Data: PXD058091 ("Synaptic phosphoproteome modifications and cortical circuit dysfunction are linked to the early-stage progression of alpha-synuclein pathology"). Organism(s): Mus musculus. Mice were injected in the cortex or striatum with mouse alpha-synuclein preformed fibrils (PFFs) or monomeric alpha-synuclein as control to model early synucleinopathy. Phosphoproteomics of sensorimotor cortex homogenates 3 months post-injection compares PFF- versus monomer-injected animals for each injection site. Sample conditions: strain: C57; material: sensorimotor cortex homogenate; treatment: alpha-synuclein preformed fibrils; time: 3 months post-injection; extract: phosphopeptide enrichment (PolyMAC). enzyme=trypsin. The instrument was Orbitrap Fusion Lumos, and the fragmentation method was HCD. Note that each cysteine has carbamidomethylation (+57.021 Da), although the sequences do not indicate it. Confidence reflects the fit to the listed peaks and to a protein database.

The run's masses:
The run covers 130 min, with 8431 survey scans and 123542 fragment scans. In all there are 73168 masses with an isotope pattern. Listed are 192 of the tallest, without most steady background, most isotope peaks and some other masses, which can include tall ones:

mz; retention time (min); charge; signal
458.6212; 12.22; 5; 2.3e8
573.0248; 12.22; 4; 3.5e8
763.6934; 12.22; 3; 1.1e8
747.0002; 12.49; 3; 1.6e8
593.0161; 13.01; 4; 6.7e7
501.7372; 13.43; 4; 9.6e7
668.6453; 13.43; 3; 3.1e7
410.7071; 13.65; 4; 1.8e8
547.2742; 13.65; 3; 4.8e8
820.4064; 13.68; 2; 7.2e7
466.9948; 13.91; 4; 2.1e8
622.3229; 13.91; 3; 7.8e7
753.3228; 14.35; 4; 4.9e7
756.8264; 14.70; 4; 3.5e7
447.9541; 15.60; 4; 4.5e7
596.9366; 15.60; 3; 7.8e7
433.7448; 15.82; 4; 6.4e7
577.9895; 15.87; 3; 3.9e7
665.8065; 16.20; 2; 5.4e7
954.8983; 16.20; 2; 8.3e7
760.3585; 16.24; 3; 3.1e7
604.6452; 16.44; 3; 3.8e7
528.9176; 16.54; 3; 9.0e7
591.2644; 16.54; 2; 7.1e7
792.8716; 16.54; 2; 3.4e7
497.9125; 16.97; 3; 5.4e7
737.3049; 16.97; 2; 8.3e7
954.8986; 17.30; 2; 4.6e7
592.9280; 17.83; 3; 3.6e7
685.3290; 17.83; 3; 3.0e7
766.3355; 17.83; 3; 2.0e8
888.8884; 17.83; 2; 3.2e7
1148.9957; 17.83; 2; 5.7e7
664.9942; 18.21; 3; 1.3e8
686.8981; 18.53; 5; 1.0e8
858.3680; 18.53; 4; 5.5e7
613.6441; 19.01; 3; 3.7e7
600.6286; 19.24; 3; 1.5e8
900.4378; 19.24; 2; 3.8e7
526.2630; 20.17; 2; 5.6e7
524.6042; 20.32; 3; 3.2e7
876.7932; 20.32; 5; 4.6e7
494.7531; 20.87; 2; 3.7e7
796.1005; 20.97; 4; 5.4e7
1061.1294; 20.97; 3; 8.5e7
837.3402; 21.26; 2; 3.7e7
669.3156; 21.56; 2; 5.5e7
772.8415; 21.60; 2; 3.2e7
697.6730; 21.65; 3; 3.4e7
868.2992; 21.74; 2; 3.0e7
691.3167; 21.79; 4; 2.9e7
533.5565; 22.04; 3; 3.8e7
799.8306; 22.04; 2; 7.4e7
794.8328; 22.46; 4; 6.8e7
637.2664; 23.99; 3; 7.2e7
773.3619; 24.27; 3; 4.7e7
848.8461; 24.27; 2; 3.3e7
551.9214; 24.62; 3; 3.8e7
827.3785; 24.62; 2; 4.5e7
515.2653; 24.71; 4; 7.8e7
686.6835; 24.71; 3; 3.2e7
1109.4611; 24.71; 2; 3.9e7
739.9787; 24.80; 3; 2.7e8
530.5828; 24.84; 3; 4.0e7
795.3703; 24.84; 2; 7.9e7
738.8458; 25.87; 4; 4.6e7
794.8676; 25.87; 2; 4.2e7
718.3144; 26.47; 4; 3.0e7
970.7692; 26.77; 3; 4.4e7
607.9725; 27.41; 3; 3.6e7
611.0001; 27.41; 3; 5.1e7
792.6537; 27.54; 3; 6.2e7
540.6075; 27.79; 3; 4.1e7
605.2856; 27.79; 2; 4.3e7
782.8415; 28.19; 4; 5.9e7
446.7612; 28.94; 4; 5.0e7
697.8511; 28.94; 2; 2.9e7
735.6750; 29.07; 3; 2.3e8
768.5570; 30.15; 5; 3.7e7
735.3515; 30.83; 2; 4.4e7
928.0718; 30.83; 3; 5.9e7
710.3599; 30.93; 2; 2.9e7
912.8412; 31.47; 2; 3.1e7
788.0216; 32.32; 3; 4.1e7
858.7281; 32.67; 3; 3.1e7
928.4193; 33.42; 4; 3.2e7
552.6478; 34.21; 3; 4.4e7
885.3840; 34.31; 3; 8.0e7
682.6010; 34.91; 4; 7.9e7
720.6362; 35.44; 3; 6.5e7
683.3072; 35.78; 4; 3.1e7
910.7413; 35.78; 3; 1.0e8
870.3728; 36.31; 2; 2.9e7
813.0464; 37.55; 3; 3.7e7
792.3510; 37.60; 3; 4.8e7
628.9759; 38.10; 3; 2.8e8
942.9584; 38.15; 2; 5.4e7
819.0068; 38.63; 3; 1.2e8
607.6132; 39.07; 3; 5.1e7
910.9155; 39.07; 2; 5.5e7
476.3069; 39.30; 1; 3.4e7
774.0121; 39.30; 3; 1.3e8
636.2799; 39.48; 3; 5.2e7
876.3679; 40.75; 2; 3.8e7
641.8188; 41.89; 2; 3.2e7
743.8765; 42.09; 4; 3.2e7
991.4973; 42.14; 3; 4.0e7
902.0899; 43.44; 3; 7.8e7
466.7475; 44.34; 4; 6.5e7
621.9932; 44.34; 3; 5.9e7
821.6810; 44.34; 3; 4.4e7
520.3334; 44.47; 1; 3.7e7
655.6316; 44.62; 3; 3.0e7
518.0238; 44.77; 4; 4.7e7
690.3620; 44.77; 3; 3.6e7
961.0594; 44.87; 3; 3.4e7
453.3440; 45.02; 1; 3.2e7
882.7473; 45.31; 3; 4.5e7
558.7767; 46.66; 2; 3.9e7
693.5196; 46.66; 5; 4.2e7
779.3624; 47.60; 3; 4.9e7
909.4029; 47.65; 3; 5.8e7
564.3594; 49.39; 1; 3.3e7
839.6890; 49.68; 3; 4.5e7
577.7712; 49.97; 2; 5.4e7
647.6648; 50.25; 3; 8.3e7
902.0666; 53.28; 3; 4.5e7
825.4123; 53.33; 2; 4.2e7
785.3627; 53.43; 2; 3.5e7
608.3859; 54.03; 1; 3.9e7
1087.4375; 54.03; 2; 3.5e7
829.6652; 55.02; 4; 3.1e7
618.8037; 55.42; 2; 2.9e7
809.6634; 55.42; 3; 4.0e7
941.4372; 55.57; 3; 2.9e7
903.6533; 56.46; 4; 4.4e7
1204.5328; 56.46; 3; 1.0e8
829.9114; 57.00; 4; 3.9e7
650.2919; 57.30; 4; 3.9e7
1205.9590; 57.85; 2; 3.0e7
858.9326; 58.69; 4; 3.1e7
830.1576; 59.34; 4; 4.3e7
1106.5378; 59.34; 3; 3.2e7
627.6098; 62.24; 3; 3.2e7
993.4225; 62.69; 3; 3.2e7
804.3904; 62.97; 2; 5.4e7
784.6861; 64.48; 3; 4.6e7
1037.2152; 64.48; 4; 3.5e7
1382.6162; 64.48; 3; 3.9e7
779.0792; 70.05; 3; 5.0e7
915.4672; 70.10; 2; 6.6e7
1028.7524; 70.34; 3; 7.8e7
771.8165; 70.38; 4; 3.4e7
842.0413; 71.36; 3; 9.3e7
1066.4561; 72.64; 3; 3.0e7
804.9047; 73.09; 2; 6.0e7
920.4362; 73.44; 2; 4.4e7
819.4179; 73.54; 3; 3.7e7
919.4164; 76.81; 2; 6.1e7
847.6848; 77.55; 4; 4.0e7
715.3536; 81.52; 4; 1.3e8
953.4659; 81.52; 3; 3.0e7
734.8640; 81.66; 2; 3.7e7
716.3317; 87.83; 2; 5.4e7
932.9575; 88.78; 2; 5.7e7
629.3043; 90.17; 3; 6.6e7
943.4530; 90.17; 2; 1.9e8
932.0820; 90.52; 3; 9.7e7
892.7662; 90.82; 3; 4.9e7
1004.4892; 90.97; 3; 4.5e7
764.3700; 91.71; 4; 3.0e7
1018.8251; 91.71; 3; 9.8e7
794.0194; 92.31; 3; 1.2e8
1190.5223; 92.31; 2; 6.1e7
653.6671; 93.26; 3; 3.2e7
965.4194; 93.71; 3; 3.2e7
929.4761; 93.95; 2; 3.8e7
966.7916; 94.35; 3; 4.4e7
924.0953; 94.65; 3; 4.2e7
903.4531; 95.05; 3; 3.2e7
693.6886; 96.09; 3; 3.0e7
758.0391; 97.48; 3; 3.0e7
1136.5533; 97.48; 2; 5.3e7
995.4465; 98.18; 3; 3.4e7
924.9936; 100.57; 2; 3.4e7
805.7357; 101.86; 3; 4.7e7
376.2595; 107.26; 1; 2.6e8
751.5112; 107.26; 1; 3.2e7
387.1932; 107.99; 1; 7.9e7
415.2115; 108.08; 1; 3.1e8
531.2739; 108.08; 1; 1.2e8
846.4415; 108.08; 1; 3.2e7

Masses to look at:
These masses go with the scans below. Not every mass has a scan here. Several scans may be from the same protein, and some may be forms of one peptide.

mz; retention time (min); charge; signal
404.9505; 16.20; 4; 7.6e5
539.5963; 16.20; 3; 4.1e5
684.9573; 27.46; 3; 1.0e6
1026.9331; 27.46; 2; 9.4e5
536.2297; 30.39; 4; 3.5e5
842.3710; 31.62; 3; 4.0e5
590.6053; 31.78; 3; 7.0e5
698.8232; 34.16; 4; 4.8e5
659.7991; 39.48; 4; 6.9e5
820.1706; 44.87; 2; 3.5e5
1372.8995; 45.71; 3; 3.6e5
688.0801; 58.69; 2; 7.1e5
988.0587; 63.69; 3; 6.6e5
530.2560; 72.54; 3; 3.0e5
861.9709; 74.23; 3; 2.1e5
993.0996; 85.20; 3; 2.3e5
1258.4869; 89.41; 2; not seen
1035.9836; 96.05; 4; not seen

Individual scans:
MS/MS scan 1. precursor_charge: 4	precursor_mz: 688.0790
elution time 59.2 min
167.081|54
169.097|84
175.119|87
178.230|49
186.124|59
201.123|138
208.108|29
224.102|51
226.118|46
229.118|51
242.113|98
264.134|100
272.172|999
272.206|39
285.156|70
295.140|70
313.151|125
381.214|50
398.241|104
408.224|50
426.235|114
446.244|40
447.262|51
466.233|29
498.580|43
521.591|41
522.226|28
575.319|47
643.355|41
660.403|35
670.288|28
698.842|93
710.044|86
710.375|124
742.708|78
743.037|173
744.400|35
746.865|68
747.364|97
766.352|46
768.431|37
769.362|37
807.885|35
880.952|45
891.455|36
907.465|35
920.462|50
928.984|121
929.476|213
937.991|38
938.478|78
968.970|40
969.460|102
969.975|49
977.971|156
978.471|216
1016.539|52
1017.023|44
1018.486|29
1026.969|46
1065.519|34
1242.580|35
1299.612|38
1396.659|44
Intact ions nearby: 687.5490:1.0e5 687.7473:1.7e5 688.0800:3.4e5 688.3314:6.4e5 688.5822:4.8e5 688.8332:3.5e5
ID: SGPALPPEGTLARS(+79.97)PS(+79.97)IDSIQKDPR
Confidence: 0.25
Alternative assignments: SGPALPPEGT(+79.97)LARS(+79.97)PSIDSIQKDPR (0.25); SGPALPPEGTLARS(+79.97)PSIDS(+79.97)IQKDPR (0.25); SGPALPPEGTLARSPS(+79.97)IDS(+79.97)IQKDPR (0.05); none of these (0.20)
Protein: Catenin delta-2 (Ctnnd2, O35927)
Peaks accounted for (first sequence):
m/z 272.172: y2
m/z 313.151: b4
m/z 426.235: b5
m/z 398.241: a5
m/z 242.113: b3
m/z 747.364: b15-H2O²⁺
m/z 698.842: b14-H2O²⁺
m/z 175.119: y1
m/z 295.140: b4-H2O
m/z 285.156: a4
m/z 224.102: b3-H2O
m/z 408.224: b5-H2O
m/z 226.118: GPA internal
m/z 1396.659: b14-H2O
m/z 643.355: y5
m/z 907.465: b10

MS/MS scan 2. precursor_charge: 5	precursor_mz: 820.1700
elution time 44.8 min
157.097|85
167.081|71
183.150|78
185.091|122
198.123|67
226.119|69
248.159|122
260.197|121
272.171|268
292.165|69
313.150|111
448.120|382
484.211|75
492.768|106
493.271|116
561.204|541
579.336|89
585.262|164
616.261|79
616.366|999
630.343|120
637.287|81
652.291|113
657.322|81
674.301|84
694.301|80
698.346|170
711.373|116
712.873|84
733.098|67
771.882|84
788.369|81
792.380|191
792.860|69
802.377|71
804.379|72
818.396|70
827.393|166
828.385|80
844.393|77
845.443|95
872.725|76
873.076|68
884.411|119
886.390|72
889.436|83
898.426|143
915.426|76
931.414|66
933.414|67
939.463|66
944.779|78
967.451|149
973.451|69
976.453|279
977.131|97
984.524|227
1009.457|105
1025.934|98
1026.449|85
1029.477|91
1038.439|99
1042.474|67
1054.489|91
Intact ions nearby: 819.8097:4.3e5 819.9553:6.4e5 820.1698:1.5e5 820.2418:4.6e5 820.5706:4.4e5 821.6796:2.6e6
ID: SPGASGQLEASSPSQGSVEYKPSPSPVDAGDS(+79.97)DHEGHIPR
Confidence: 0.60
Alternative assignments: SPGASGQLEASSPSQGSVEYKPSPS(+79.97)PVDAGDSDHEGHIPR (0.20); SPGASGQLEASSPSQGSVEYKPS(+79.97)PSPVDAGDSDHEGHIPR (0.10)
Protein: Kinase non-catalytic C-lobe domain-containing protein 1 (Kndc1, Q0KK55)
Peaks accounted for (first sequence):
m/z 976.453: y19-H3PO4²⁺
m/z 272.171: y2
m/z 698.346: b8
m/z 827.393: b9
m/z 585.262: b7
m/z 967.451: b11-H2O
m/z 898.426: b10
m/z 185.091: b2
m/z 884.411: y17-H3PO4²⁺
m/z 313.150: b4
m/z 845.443: y7
m/z 1054.489: b12-H2O
m/z 1029.477: y9-H3PO4
m/z 579.336: y5
m/z 157.097: a2
m/z 694.301: y13-H3PO4²⁺
m/z 167.081: b2-H2O
m/z 226.119: PGA internal

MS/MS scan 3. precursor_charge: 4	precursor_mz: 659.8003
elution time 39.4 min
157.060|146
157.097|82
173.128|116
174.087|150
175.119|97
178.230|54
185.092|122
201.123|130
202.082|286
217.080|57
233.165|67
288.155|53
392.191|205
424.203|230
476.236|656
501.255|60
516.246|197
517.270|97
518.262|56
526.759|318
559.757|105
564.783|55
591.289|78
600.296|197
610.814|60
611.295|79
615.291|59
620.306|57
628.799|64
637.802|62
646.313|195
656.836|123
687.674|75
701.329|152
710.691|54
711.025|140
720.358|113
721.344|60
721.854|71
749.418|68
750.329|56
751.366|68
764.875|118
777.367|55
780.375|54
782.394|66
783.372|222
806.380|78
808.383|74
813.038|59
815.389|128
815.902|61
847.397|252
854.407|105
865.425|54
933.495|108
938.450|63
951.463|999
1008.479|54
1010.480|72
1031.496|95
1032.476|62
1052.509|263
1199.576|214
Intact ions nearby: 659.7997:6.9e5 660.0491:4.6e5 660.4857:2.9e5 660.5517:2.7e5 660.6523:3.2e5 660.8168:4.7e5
ID: NSSPRS(+79.97)PTNSSEIFTPAHEENVR
Confidence: 0.50
Alternative assignments: NSS(+79.97)PRSPTNSSEIFTPAHEENVR (0.45)
Protein: Mapk-regulated corepressor-interacting protein 1 (Mcrip1, Q3UGS4)
Peaks accounted for (first sequence):
m/z 951.463: y8
m/z 476.236: y8²⁺
m/z 526.759: y9²⁺
m/z 202.082: b2
m/z 1052.509: y9
m/z 783.372: y6
m/z 1199.576: y10
m/z 392.191: y6²⁺
m/z 600.296: y10²⁺
m/z 646.313: y5
m/z 174.087: a2
m/z 656.836: y11²⁺
m/z 185.092: SP internal
m/z 764.875: y13²⁺
m/z 854.407: y7
m/z 517.270: y4
m/z 175.119: y1
m/z 157.097: SP-CO internal
m/z 611.295: b6-H3PO4
m/z 591.289: y10-H2O²⁺
m/z 808.383: y14²⁺
m/z 217.080: SE internal
m/z 750.329: b20³⁺

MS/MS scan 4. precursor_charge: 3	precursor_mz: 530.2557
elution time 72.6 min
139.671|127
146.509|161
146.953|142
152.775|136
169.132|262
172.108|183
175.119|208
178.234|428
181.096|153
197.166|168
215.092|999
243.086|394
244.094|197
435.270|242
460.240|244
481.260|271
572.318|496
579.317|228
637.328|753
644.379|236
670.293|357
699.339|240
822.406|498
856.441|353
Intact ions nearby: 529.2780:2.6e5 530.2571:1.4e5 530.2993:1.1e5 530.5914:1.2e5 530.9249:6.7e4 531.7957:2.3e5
ID: KGS(+79.97)FGLPGQSDFLR
Confidence: 0.90
Alternative assignments: none found
Protein: Membrane-associated phosphatidylinositol transfer protein 2 (Pitpnm2, Q6ZPQ6)
Peaks accounted for:
m/z 637.328: y5
m/z 822.406: y7
m/z 572.318: b6-H3PO4
m/z 670.293: b6
m/z 435.270: y3
m/z 175.119: y1

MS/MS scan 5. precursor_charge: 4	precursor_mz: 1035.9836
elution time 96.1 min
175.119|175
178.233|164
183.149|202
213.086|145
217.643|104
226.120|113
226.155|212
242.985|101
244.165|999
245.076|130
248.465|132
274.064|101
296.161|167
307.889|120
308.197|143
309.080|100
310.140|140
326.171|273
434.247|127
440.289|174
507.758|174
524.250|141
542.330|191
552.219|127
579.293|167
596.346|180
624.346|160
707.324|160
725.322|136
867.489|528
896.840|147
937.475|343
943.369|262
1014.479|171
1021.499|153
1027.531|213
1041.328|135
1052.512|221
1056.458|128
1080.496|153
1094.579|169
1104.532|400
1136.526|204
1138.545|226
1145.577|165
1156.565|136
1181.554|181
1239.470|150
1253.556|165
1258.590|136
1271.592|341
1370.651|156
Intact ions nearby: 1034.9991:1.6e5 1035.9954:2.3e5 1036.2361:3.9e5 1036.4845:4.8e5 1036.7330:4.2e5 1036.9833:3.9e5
ID: ASNS(+79.97)LISGLSQDEEDPPLPPTPMNSLVDECPLDQGLPK
Confidence: 0.25
Alternative assignments: AS(+79.97)NSLISGLSQDEEDPPLPPTPMNSLVDECPLDQGLPK (0.15); ASNSLIS(+79.97)GLSQDEEDPPLPPTPMNSLVDECPLDQGLPK (0.10); ASNSLISGLS(+79.97)QDEEDPPLPPTPMNSLVDECPLDQGLPK (0.10); none of these (0.40)
Protein: Exopolyphosphatase PRUNE1 (Prune1, Q8BIW1), if the peptide is right
Peaks accounted for (first sequence):
m/z 244.165: y2
m/z 867.489: y8
m/z 1104.532: y20²⁺
m/z 1271.592: y11
m/z 326.171: PLD internal
m/z 1138.545: y10-H2O
m/z 1027.531: y9
m/z 226.155: y2-H2O
m/z 542.330: y5
m/z 296.161: PPT internal
m/z 1253.556: b12
m/z 1370.651: y12
m/z 308.197: PPL internal
m/z 524.250: PPTPM internal
m/z 310.140: DPP internal
m/z 1156.565: y10
m/z 434.247: y8²⁺

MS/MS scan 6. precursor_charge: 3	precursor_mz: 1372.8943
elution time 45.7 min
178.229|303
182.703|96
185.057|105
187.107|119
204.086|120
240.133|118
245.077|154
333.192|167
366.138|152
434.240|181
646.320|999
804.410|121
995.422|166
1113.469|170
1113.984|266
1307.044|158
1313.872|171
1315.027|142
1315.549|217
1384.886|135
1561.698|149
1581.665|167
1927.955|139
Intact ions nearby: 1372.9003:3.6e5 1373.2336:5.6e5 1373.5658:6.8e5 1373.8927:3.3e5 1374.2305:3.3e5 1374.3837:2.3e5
ID: no confident match

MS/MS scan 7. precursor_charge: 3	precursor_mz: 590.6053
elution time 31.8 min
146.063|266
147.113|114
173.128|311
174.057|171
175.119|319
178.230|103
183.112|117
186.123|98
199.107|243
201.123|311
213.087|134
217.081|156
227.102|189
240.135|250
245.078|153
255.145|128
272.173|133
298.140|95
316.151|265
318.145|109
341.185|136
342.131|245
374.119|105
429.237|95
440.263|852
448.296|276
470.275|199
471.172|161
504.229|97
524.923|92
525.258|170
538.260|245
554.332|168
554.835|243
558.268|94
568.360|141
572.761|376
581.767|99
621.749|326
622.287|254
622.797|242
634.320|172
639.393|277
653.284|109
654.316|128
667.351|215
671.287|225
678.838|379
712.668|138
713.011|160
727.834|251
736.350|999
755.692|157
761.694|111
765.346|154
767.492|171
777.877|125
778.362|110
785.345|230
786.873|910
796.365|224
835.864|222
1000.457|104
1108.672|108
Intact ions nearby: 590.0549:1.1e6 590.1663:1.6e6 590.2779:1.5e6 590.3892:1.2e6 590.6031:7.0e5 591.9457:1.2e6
ID: VTDLVHRES(+79.97)DEFSR
Confidence: 0.90
Alternative assignments: none found
Protein: Teneurin-2 (Tenm2, Q9WTS5)
Peaks accounted for:
m/z 736.350: y12-H3PO4²⁺
m/z 786.873: y13-H3PO4²⁺
m/z 678.838: y11-H3PO4²⁺
m/z 572.761: y9-H3PO4²⁺
m/z 621.749: y9²⁺
m/z 175.119: y1
m/z 201.123: b2
m/z 173.128: a2
m/z 316.151: b3
m/z 622.287: y10-H3PO4²⁺
m/z 727.834: y11²⁺
m/z 538.260: y4
m/z 785.345: y12²⁺
m/z 671.287: y10²⁺
m/z 835.864: y13²⁺
m/z 217.081: TD internal
m/z 245.078: DE internal
m/z 183.112: b2-H2O
m/z 318.145: y5-H2O²⁺
m/z 653.284: y5
m/z 504.229: y8-H3PO4²⁺
m/z 429.237: b4
m/z 298.140: b3-H2O

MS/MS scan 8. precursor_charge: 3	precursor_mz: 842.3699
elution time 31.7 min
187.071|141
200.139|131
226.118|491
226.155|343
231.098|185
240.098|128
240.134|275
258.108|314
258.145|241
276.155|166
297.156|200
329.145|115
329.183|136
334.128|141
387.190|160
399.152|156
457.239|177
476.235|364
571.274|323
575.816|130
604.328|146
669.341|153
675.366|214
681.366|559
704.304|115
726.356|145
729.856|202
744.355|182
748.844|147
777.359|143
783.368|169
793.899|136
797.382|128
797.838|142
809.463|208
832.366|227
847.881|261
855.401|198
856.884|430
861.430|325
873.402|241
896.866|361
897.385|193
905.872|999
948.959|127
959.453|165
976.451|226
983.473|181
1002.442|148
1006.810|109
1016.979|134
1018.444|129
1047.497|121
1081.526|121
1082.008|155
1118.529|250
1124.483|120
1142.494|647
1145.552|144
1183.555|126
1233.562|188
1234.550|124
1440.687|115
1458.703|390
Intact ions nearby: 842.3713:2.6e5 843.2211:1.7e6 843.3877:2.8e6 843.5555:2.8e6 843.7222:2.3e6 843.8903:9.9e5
ID: S(+79.97)TSSGETSSGLDADGHFKPSPQPR
Confidence: 0.50
Alternative assignments: STS(+79.97)SGETSSGLDADGHFKPSPQPR (0.15); ST(+79.97)SSGETSSGLDADGHFKPSPQPR (0.10); STSS(+79.97)GETSSGLDADGHFKPSPQPR (0.10); none of these (0.15)
Protein: Microtubule-associated protein 9 (Map9, Q3TRR0)
Peaks accounted for (first sequence):
m/z 681.366: y6
m/z 258.108: b3-H3PO4
m/z 809.463: y7
m/z 726.356: y13²⁺
m/z 575.816: y10²⁺
m/z 948.959: y18²⁺

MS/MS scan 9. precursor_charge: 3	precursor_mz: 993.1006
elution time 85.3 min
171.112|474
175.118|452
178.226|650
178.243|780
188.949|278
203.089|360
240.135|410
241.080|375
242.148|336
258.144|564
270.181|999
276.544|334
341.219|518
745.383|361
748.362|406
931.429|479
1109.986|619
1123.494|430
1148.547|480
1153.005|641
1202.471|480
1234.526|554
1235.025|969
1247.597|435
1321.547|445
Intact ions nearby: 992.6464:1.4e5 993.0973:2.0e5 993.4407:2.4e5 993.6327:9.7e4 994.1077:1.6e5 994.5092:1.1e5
ID: GLVAAYS(+79.97)GDSDNEEELVERLESEEEK
Confidence: 0.50
Alternative assignments: GLVAAYSGDS(+79.97)DNEEELVERLESEEEK (0.40)
Protein: RNA-binding protein 5 (Rbm5, Q91YE7)
Peaks accounted for (first sequence):
m/z 270.181: b3
m/z 1235.025: y21-H3PO4²⁺ M+1
m/z 1153.005: y20-H3PO4²⁺
m/z 1109.986: y19-NH3²⁺
m/z 258.144: y2-H2O
m/z 1234.526: y21-H3PO4²⁺
m/z 341.219: b4
m/z 1148.547: y9
m/z 931.429: y15²⁺
m/z 171.112: b2
m/z 1247.597: y10
m/z 745.383: y12²⁺
m/z 242.148: VAA internal

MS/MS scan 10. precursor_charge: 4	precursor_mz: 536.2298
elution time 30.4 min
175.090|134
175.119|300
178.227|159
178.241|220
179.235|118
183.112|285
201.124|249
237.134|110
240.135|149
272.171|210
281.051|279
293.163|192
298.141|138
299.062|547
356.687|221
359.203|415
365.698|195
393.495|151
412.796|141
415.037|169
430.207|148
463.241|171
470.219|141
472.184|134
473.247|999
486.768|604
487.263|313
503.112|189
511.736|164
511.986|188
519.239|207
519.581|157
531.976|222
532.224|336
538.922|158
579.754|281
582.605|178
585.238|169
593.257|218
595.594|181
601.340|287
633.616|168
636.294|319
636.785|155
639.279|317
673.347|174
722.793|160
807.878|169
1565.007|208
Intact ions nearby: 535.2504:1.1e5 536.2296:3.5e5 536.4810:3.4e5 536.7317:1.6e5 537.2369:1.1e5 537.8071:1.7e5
ID: KMNDFHIS(+79.97)DDEEKNSPR
Confidence: 0.99
Alternative assignments: none found
Protein: Microtubule-associated protein 9 (Map9, Q3TRR0)
Peaks accounted for:
m/z 473.247: y4
m/z 359.203: y3
m/z 532.224: p-NH3⁴⁺ M+1
m/z 175.119: y1
m/z 601.340: y5
m/z 579.754: y10-H3PO4²⁺
m/z 531.976: p-NH3⁴⁺
m/z 356.687: y6-H2O²⁺
m/z 593.257: b10-H3PO4²⁺
m/z 272.171: y2
m/z 365.698: y6²⁺
m/z 511.986: p-H3PO4⁴⁺ M+1
m/z 511.736: p-H3PO4⁴⁺
m/z 472.184: b4-NH3

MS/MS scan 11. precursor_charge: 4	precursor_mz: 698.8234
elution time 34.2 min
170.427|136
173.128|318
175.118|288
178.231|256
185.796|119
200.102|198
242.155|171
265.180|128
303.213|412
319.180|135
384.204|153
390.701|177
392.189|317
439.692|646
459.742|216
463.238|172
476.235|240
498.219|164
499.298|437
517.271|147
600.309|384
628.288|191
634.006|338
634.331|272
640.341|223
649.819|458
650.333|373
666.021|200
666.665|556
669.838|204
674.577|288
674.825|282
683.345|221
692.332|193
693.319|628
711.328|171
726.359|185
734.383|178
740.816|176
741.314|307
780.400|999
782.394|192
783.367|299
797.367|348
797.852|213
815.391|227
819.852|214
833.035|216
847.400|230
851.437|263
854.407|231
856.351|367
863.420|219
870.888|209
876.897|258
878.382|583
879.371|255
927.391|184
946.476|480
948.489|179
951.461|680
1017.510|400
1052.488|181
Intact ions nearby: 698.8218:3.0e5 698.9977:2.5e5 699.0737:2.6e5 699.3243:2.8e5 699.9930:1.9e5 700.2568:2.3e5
ID: RNSSPRS(+79.97)PTNSSEIFTPAHEENVR
Confidence: 0.30
Alternative assignments: RNSS(+79.97)PRSPTNSSEIFTPAHEENVR (0.20); RNS(+79.97)SPRSPTNSSEIFTPAHEENVR (0.10); RNSSPRSPTNS(+79.97)SEIFTPAHEENVR (0.10); none of these (0.30)
Protein: Mapk-regulated corepressor-interacting protein 1 (Mcrip1, Q3UGS4), if the peptide is right
Peaks accounted for (first sequence):
m/z 951.461: y8
m/z 392.189: y6²⁺
m/z 741.314: b13²⁺ M+1
m/z 783.367: y6
m/z 175.118: y1
m/z 476.235: y8²⁺
m/z 854.407: y7
m/z 870.888: b15²⁺
m/z 740.816: b13²⁺
m/z 517.271: y4

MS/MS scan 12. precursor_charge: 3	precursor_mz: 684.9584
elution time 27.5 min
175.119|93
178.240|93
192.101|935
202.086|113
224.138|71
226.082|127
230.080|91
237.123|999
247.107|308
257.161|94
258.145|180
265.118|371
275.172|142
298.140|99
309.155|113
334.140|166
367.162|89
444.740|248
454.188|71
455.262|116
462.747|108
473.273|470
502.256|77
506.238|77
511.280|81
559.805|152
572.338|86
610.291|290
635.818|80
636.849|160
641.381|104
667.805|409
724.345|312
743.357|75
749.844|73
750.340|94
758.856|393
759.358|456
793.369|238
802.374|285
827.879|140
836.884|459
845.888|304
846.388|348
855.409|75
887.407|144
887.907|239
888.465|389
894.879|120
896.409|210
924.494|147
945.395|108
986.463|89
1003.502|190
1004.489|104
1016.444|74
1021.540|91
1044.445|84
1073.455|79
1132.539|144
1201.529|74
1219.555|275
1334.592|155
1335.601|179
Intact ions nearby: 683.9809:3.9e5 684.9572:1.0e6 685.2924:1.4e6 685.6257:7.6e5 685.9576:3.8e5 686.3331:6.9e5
ID: YTSSS(+79.97)LDSEDCRVPTQK
Confidence: 0.95
Alternative assignments: none found
Protein: Teneurin-2 (Tenm2, Q9WTS5)
Peaks accounted for:
m/z 237.123: a2
m/z 473.273: y4
m/z 759.358: y13-H3PO4²⁺ M+1
m/z 667.805: y11²⁺
m/z 758.856: y13-H3PO4²⁺
m/z 888.465: y7
m/z 265.118: b2
m/z 846.388: y15-H3PO4²⁺ M+1
m/z 724.345: y12²⁺
m/z 247.107: b2-H2O
m/z 845.888: y15-H3PO4²⁺
m/z 610.291: y10²⁺
m/z 802.374: y14-H3PO4²⁺
m/z 1219.555: y10
m/z 444.740: y7²⁺
m/z 896.409: y16-H3PO4²⁺
m/z 1003.502: y8
m/z 258.145: y2-NH3
m/z 1335.601: y11 M+1
m/z 334.140: b3-H2O
m/z 1334.592: y11
m/z 1132.539: y9
m/z 275.172: y2
m/z 894.879: y15²⁺
m/z 455.262: y4-H2O
m/z 945.395: y16²⁺
m/z 257.161: y2-H2O
m/z 986.463: y8-NH3
m/z 572.338: y5
m/z 502.256: y8²⁺

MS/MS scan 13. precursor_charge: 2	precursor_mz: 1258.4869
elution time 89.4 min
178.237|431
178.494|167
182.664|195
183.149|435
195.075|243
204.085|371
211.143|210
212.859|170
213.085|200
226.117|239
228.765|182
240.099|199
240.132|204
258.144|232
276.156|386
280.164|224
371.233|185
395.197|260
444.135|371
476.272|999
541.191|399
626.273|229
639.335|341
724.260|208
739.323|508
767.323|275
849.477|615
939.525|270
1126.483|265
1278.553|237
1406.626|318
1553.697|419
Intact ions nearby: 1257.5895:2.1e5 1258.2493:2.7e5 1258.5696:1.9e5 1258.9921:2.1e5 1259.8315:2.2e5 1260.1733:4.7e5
ID: (+42.01)-ASGDDS(+79.97)PIFEDDES(+79.97)PLYSLEK
Confidence: 0.85
Alternative assignments: (+42.01)-AS(+79.97)GDDSPIFEDDES(+79.97)PLYSLEK (0.05)
Protein: Fas apoptotic inhibitory molecule 1 (Faim, D3Z3C1)
Peaks accounted for (first sequence):
m/z 476.272: y4
m/z 849.477: y7
m/z 1553.697: y13-H3PO4
m/z 276.156: y2
m/z 639.335: y5
m/z 1406.626: y12-H3PO4
m/z 767.323: b8-H3PO4
m/z 258.144: y2-H2O
m/z 240.099: b3-H2O
m/z 371.233: y3-H2O

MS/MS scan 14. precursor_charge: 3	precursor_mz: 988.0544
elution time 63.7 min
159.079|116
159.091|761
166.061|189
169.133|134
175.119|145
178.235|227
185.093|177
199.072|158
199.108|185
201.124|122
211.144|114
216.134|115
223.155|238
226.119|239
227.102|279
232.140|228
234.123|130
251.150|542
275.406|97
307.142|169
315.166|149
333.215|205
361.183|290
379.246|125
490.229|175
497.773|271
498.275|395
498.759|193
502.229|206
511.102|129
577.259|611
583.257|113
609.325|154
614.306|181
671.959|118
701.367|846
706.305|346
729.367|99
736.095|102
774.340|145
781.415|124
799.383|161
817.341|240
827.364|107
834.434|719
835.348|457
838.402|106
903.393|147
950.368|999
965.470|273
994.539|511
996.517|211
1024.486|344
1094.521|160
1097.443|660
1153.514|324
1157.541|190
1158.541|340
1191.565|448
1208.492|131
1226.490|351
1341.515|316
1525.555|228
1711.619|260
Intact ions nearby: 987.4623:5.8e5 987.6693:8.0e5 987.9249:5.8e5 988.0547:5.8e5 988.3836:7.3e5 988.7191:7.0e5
ID: LHKTEDGGWEWS(+79.97)DDEFDEESEEGR
Confidence: 0.99
Alternative assignments: none found
Protein: Serine/threonine-protein kinase OSR1 (Oxsr1, Q6P9R2)
Peaks accounted for:
m/z 950.368: y8
m/z 159.091: Imm-W
m/z 1097.443: y9
m/z 577.259: y5
m/z 251.150: b2
m/z 835.348: y7
m/z 1226.490: y10
m/z 706.305: y6
m/z 1024.486: b9
m/z 1153.514: b10
m/z 1341.515: y11
m/z 361.183: y3
m/z 1711.619: y14-H3PO4
m/z 817.341: y7-H2O
m/z 223.155: a2
m/z 232.140: y2
m/z 1525.555: y13-H3PO4
m/z 490.229: y4
m/z 609.325: b5
m/z 175.119: y1
m/z 1208.492: y10-H2O
m/z 379.246: b3
m/z 838.402: b8

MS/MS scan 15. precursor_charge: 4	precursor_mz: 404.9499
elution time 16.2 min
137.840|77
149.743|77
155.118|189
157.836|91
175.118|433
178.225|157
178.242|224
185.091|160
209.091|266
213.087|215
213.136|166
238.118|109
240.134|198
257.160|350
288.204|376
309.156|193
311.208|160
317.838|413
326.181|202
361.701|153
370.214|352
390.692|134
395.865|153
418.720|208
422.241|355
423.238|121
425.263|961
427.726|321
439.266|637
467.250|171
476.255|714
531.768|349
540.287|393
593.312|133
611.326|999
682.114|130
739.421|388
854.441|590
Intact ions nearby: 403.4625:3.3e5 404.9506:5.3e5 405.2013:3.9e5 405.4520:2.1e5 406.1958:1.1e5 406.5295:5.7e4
ID: KQS(+79.97)LEPDKADHIR
Confidence: 0.99
Alternative assignments: none found
Protein: Microtubule-associated protein 9 (Map9, Q3TRR0)
Peaks accounted for:
m/z 611.326: y5
m/z 425.263: y3
m/z 476.255: y8²⁺
m/z 439.266: b4-H3PO4
m/z 854.441: y7
m/z 175.118: y1
m/z 317.838: y8³⁺
m/z 540.287: y4
m/z 739.421: y6
m/z 288.204: y2
m/z 370.214: y6²⁺
m/z 257.160: b2
m/z 531.768: y9-H2O²⁺
m/z 427.726: y7²⁺
m/z 213.087: PD internal
m/z 418.720: y7-H2O²⁺
m/z 326.181: b3-H3PO4
m/z 240.134: b2-NH3
m/z 467.250: y8-H2O²⁺
m/z 213.136: y3²⁺
m/z 185.091: PD-CO internal
m/z 361.701: y6-NH3²⁺
m/z 390.692: b7-H3PO4²⁺
m/z 593.312: y5-H2O

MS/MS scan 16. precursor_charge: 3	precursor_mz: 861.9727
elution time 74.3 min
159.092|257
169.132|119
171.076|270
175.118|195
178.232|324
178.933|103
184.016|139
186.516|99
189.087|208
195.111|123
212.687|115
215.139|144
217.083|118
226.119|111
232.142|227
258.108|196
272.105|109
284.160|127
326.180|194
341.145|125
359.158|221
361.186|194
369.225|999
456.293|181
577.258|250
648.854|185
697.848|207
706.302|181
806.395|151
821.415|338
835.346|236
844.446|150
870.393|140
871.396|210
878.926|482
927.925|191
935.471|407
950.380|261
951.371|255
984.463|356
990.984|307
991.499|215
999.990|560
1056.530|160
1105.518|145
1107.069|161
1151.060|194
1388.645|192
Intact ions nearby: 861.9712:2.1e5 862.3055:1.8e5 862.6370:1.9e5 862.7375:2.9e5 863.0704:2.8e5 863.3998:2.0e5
Relative to scan 14, this peptide measures about 378.25 Da lighter. Recurring here: that scan's y1, y2, y3, y5, y6, y7 and y8.
ID: T(+79.97)EDGGWEWSDDEFDEESEEGR
Confidence: 0.50
Alternative assignments: TEDGGWEWS(+79.97)DDEFDEESEEGR (0.40)
Protein: Serine/threonine-protein kinase OSR1 (Oxsr1, Q6P9R2)
Peaks accounted for (first sequence):
m/z 950.380: y8
m/z 159.092: Imm-W
m/z 577.258: y5
m/z 835.346: y7
m/z 232.142: y2
m/z 175.118: y1
m/z 361.186: y3
m/z 706.302: y6

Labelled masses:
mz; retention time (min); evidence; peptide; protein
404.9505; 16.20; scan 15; KQS(+79.97)LEPDKADHIR; Map9
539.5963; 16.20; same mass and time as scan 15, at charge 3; KQS(+79.97)LEPDKADHIR; Map9
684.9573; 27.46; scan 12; YTSSS(+79.97)LDSEDCRVPTQK; Tenm2
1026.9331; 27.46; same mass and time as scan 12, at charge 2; YTSSS(+79.97)LDSEDCRVPTQK; Tenm2
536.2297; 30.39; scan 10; KMNDFHIS(+79.97)DDEEKNSPR; Map9
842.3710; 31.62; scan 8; S(+79.97)TSSGETSSGLDADGHFKPSPQPR (site uncertain); Map9
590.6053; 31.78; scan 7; VTDLVHRES(+79.97)DEFSR; Tenm2
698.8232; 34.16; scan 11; RNSSPRS(+79.97)PTNSSEIFTPAHEENVR (only a guess); Mcrip1, if the peptide is right
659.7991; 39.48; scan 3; NSSPRS(+79.97)PTNSSEIFTPAHEENVR (site uncertain); Mcrip1
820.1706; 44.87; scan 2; SPGASGQLEASSPSQGSVEYKPSPSPVDAGDS(+79.97)DHEGHIPR (site uncertain); Kndc1
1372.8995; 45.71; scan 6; unknown; -
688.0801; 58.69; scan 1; SGPALPPEGTLARS(+79.97)PS(+79.97)IDSIQKDPR (site uncertain); Ctnnd2
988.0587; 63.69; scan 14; LHKTEDGGWEWS(+79.97)DDEFDEESEEGR; Oxsr1
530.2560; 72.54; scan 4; KGS(+79.97)FGLPGQSDFLR; Pitpnm2
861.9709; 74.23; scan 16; T(+79.97)EDGGWEWSDDEFDEESEEGR (site uncertain); Oxsr1
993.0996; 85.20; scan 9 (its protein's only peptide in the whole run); GLVAAYS(+79.97)GDSDNEEELVERLESEEEK (site uncertain); Rbm5 (rests on one peptide)
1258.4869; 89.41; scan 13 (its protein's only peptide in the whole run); (+42.01)-ASGDDS(+79.97)PIFEDDES(+79.97)PLYSLEK (site uncertain); Faim (rests on one peptide)
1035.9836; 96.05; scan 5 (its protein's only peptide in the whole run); ASNS(+79.97)LISGLSQDEEDPPLPPTPMNSLVDECPLDQGLPK (only a guess); Prune1, if the peptide is right (rests on one peptide)

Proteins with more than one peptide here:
- Scans 7 and 12: 2 peptides of Teneurin-2 (Tenm2, Q9WTS5). These scans cover residues 22-38 and 61-74 of its 2764 residues.
- Scans 8, 10 and 15: 3 peptides of Microtubule-associated protein 9 (Map9, Q3TRR0). These scans cover residues 72-88, 158-181 and 412-424 of its 646 residues.
- Scans 14 and 16: 2 peptides of Serine/threonine-protein kinase OSR1 (Oxsr1, Q6P9R2). These scans cover residues 328-351 of its 527 residues.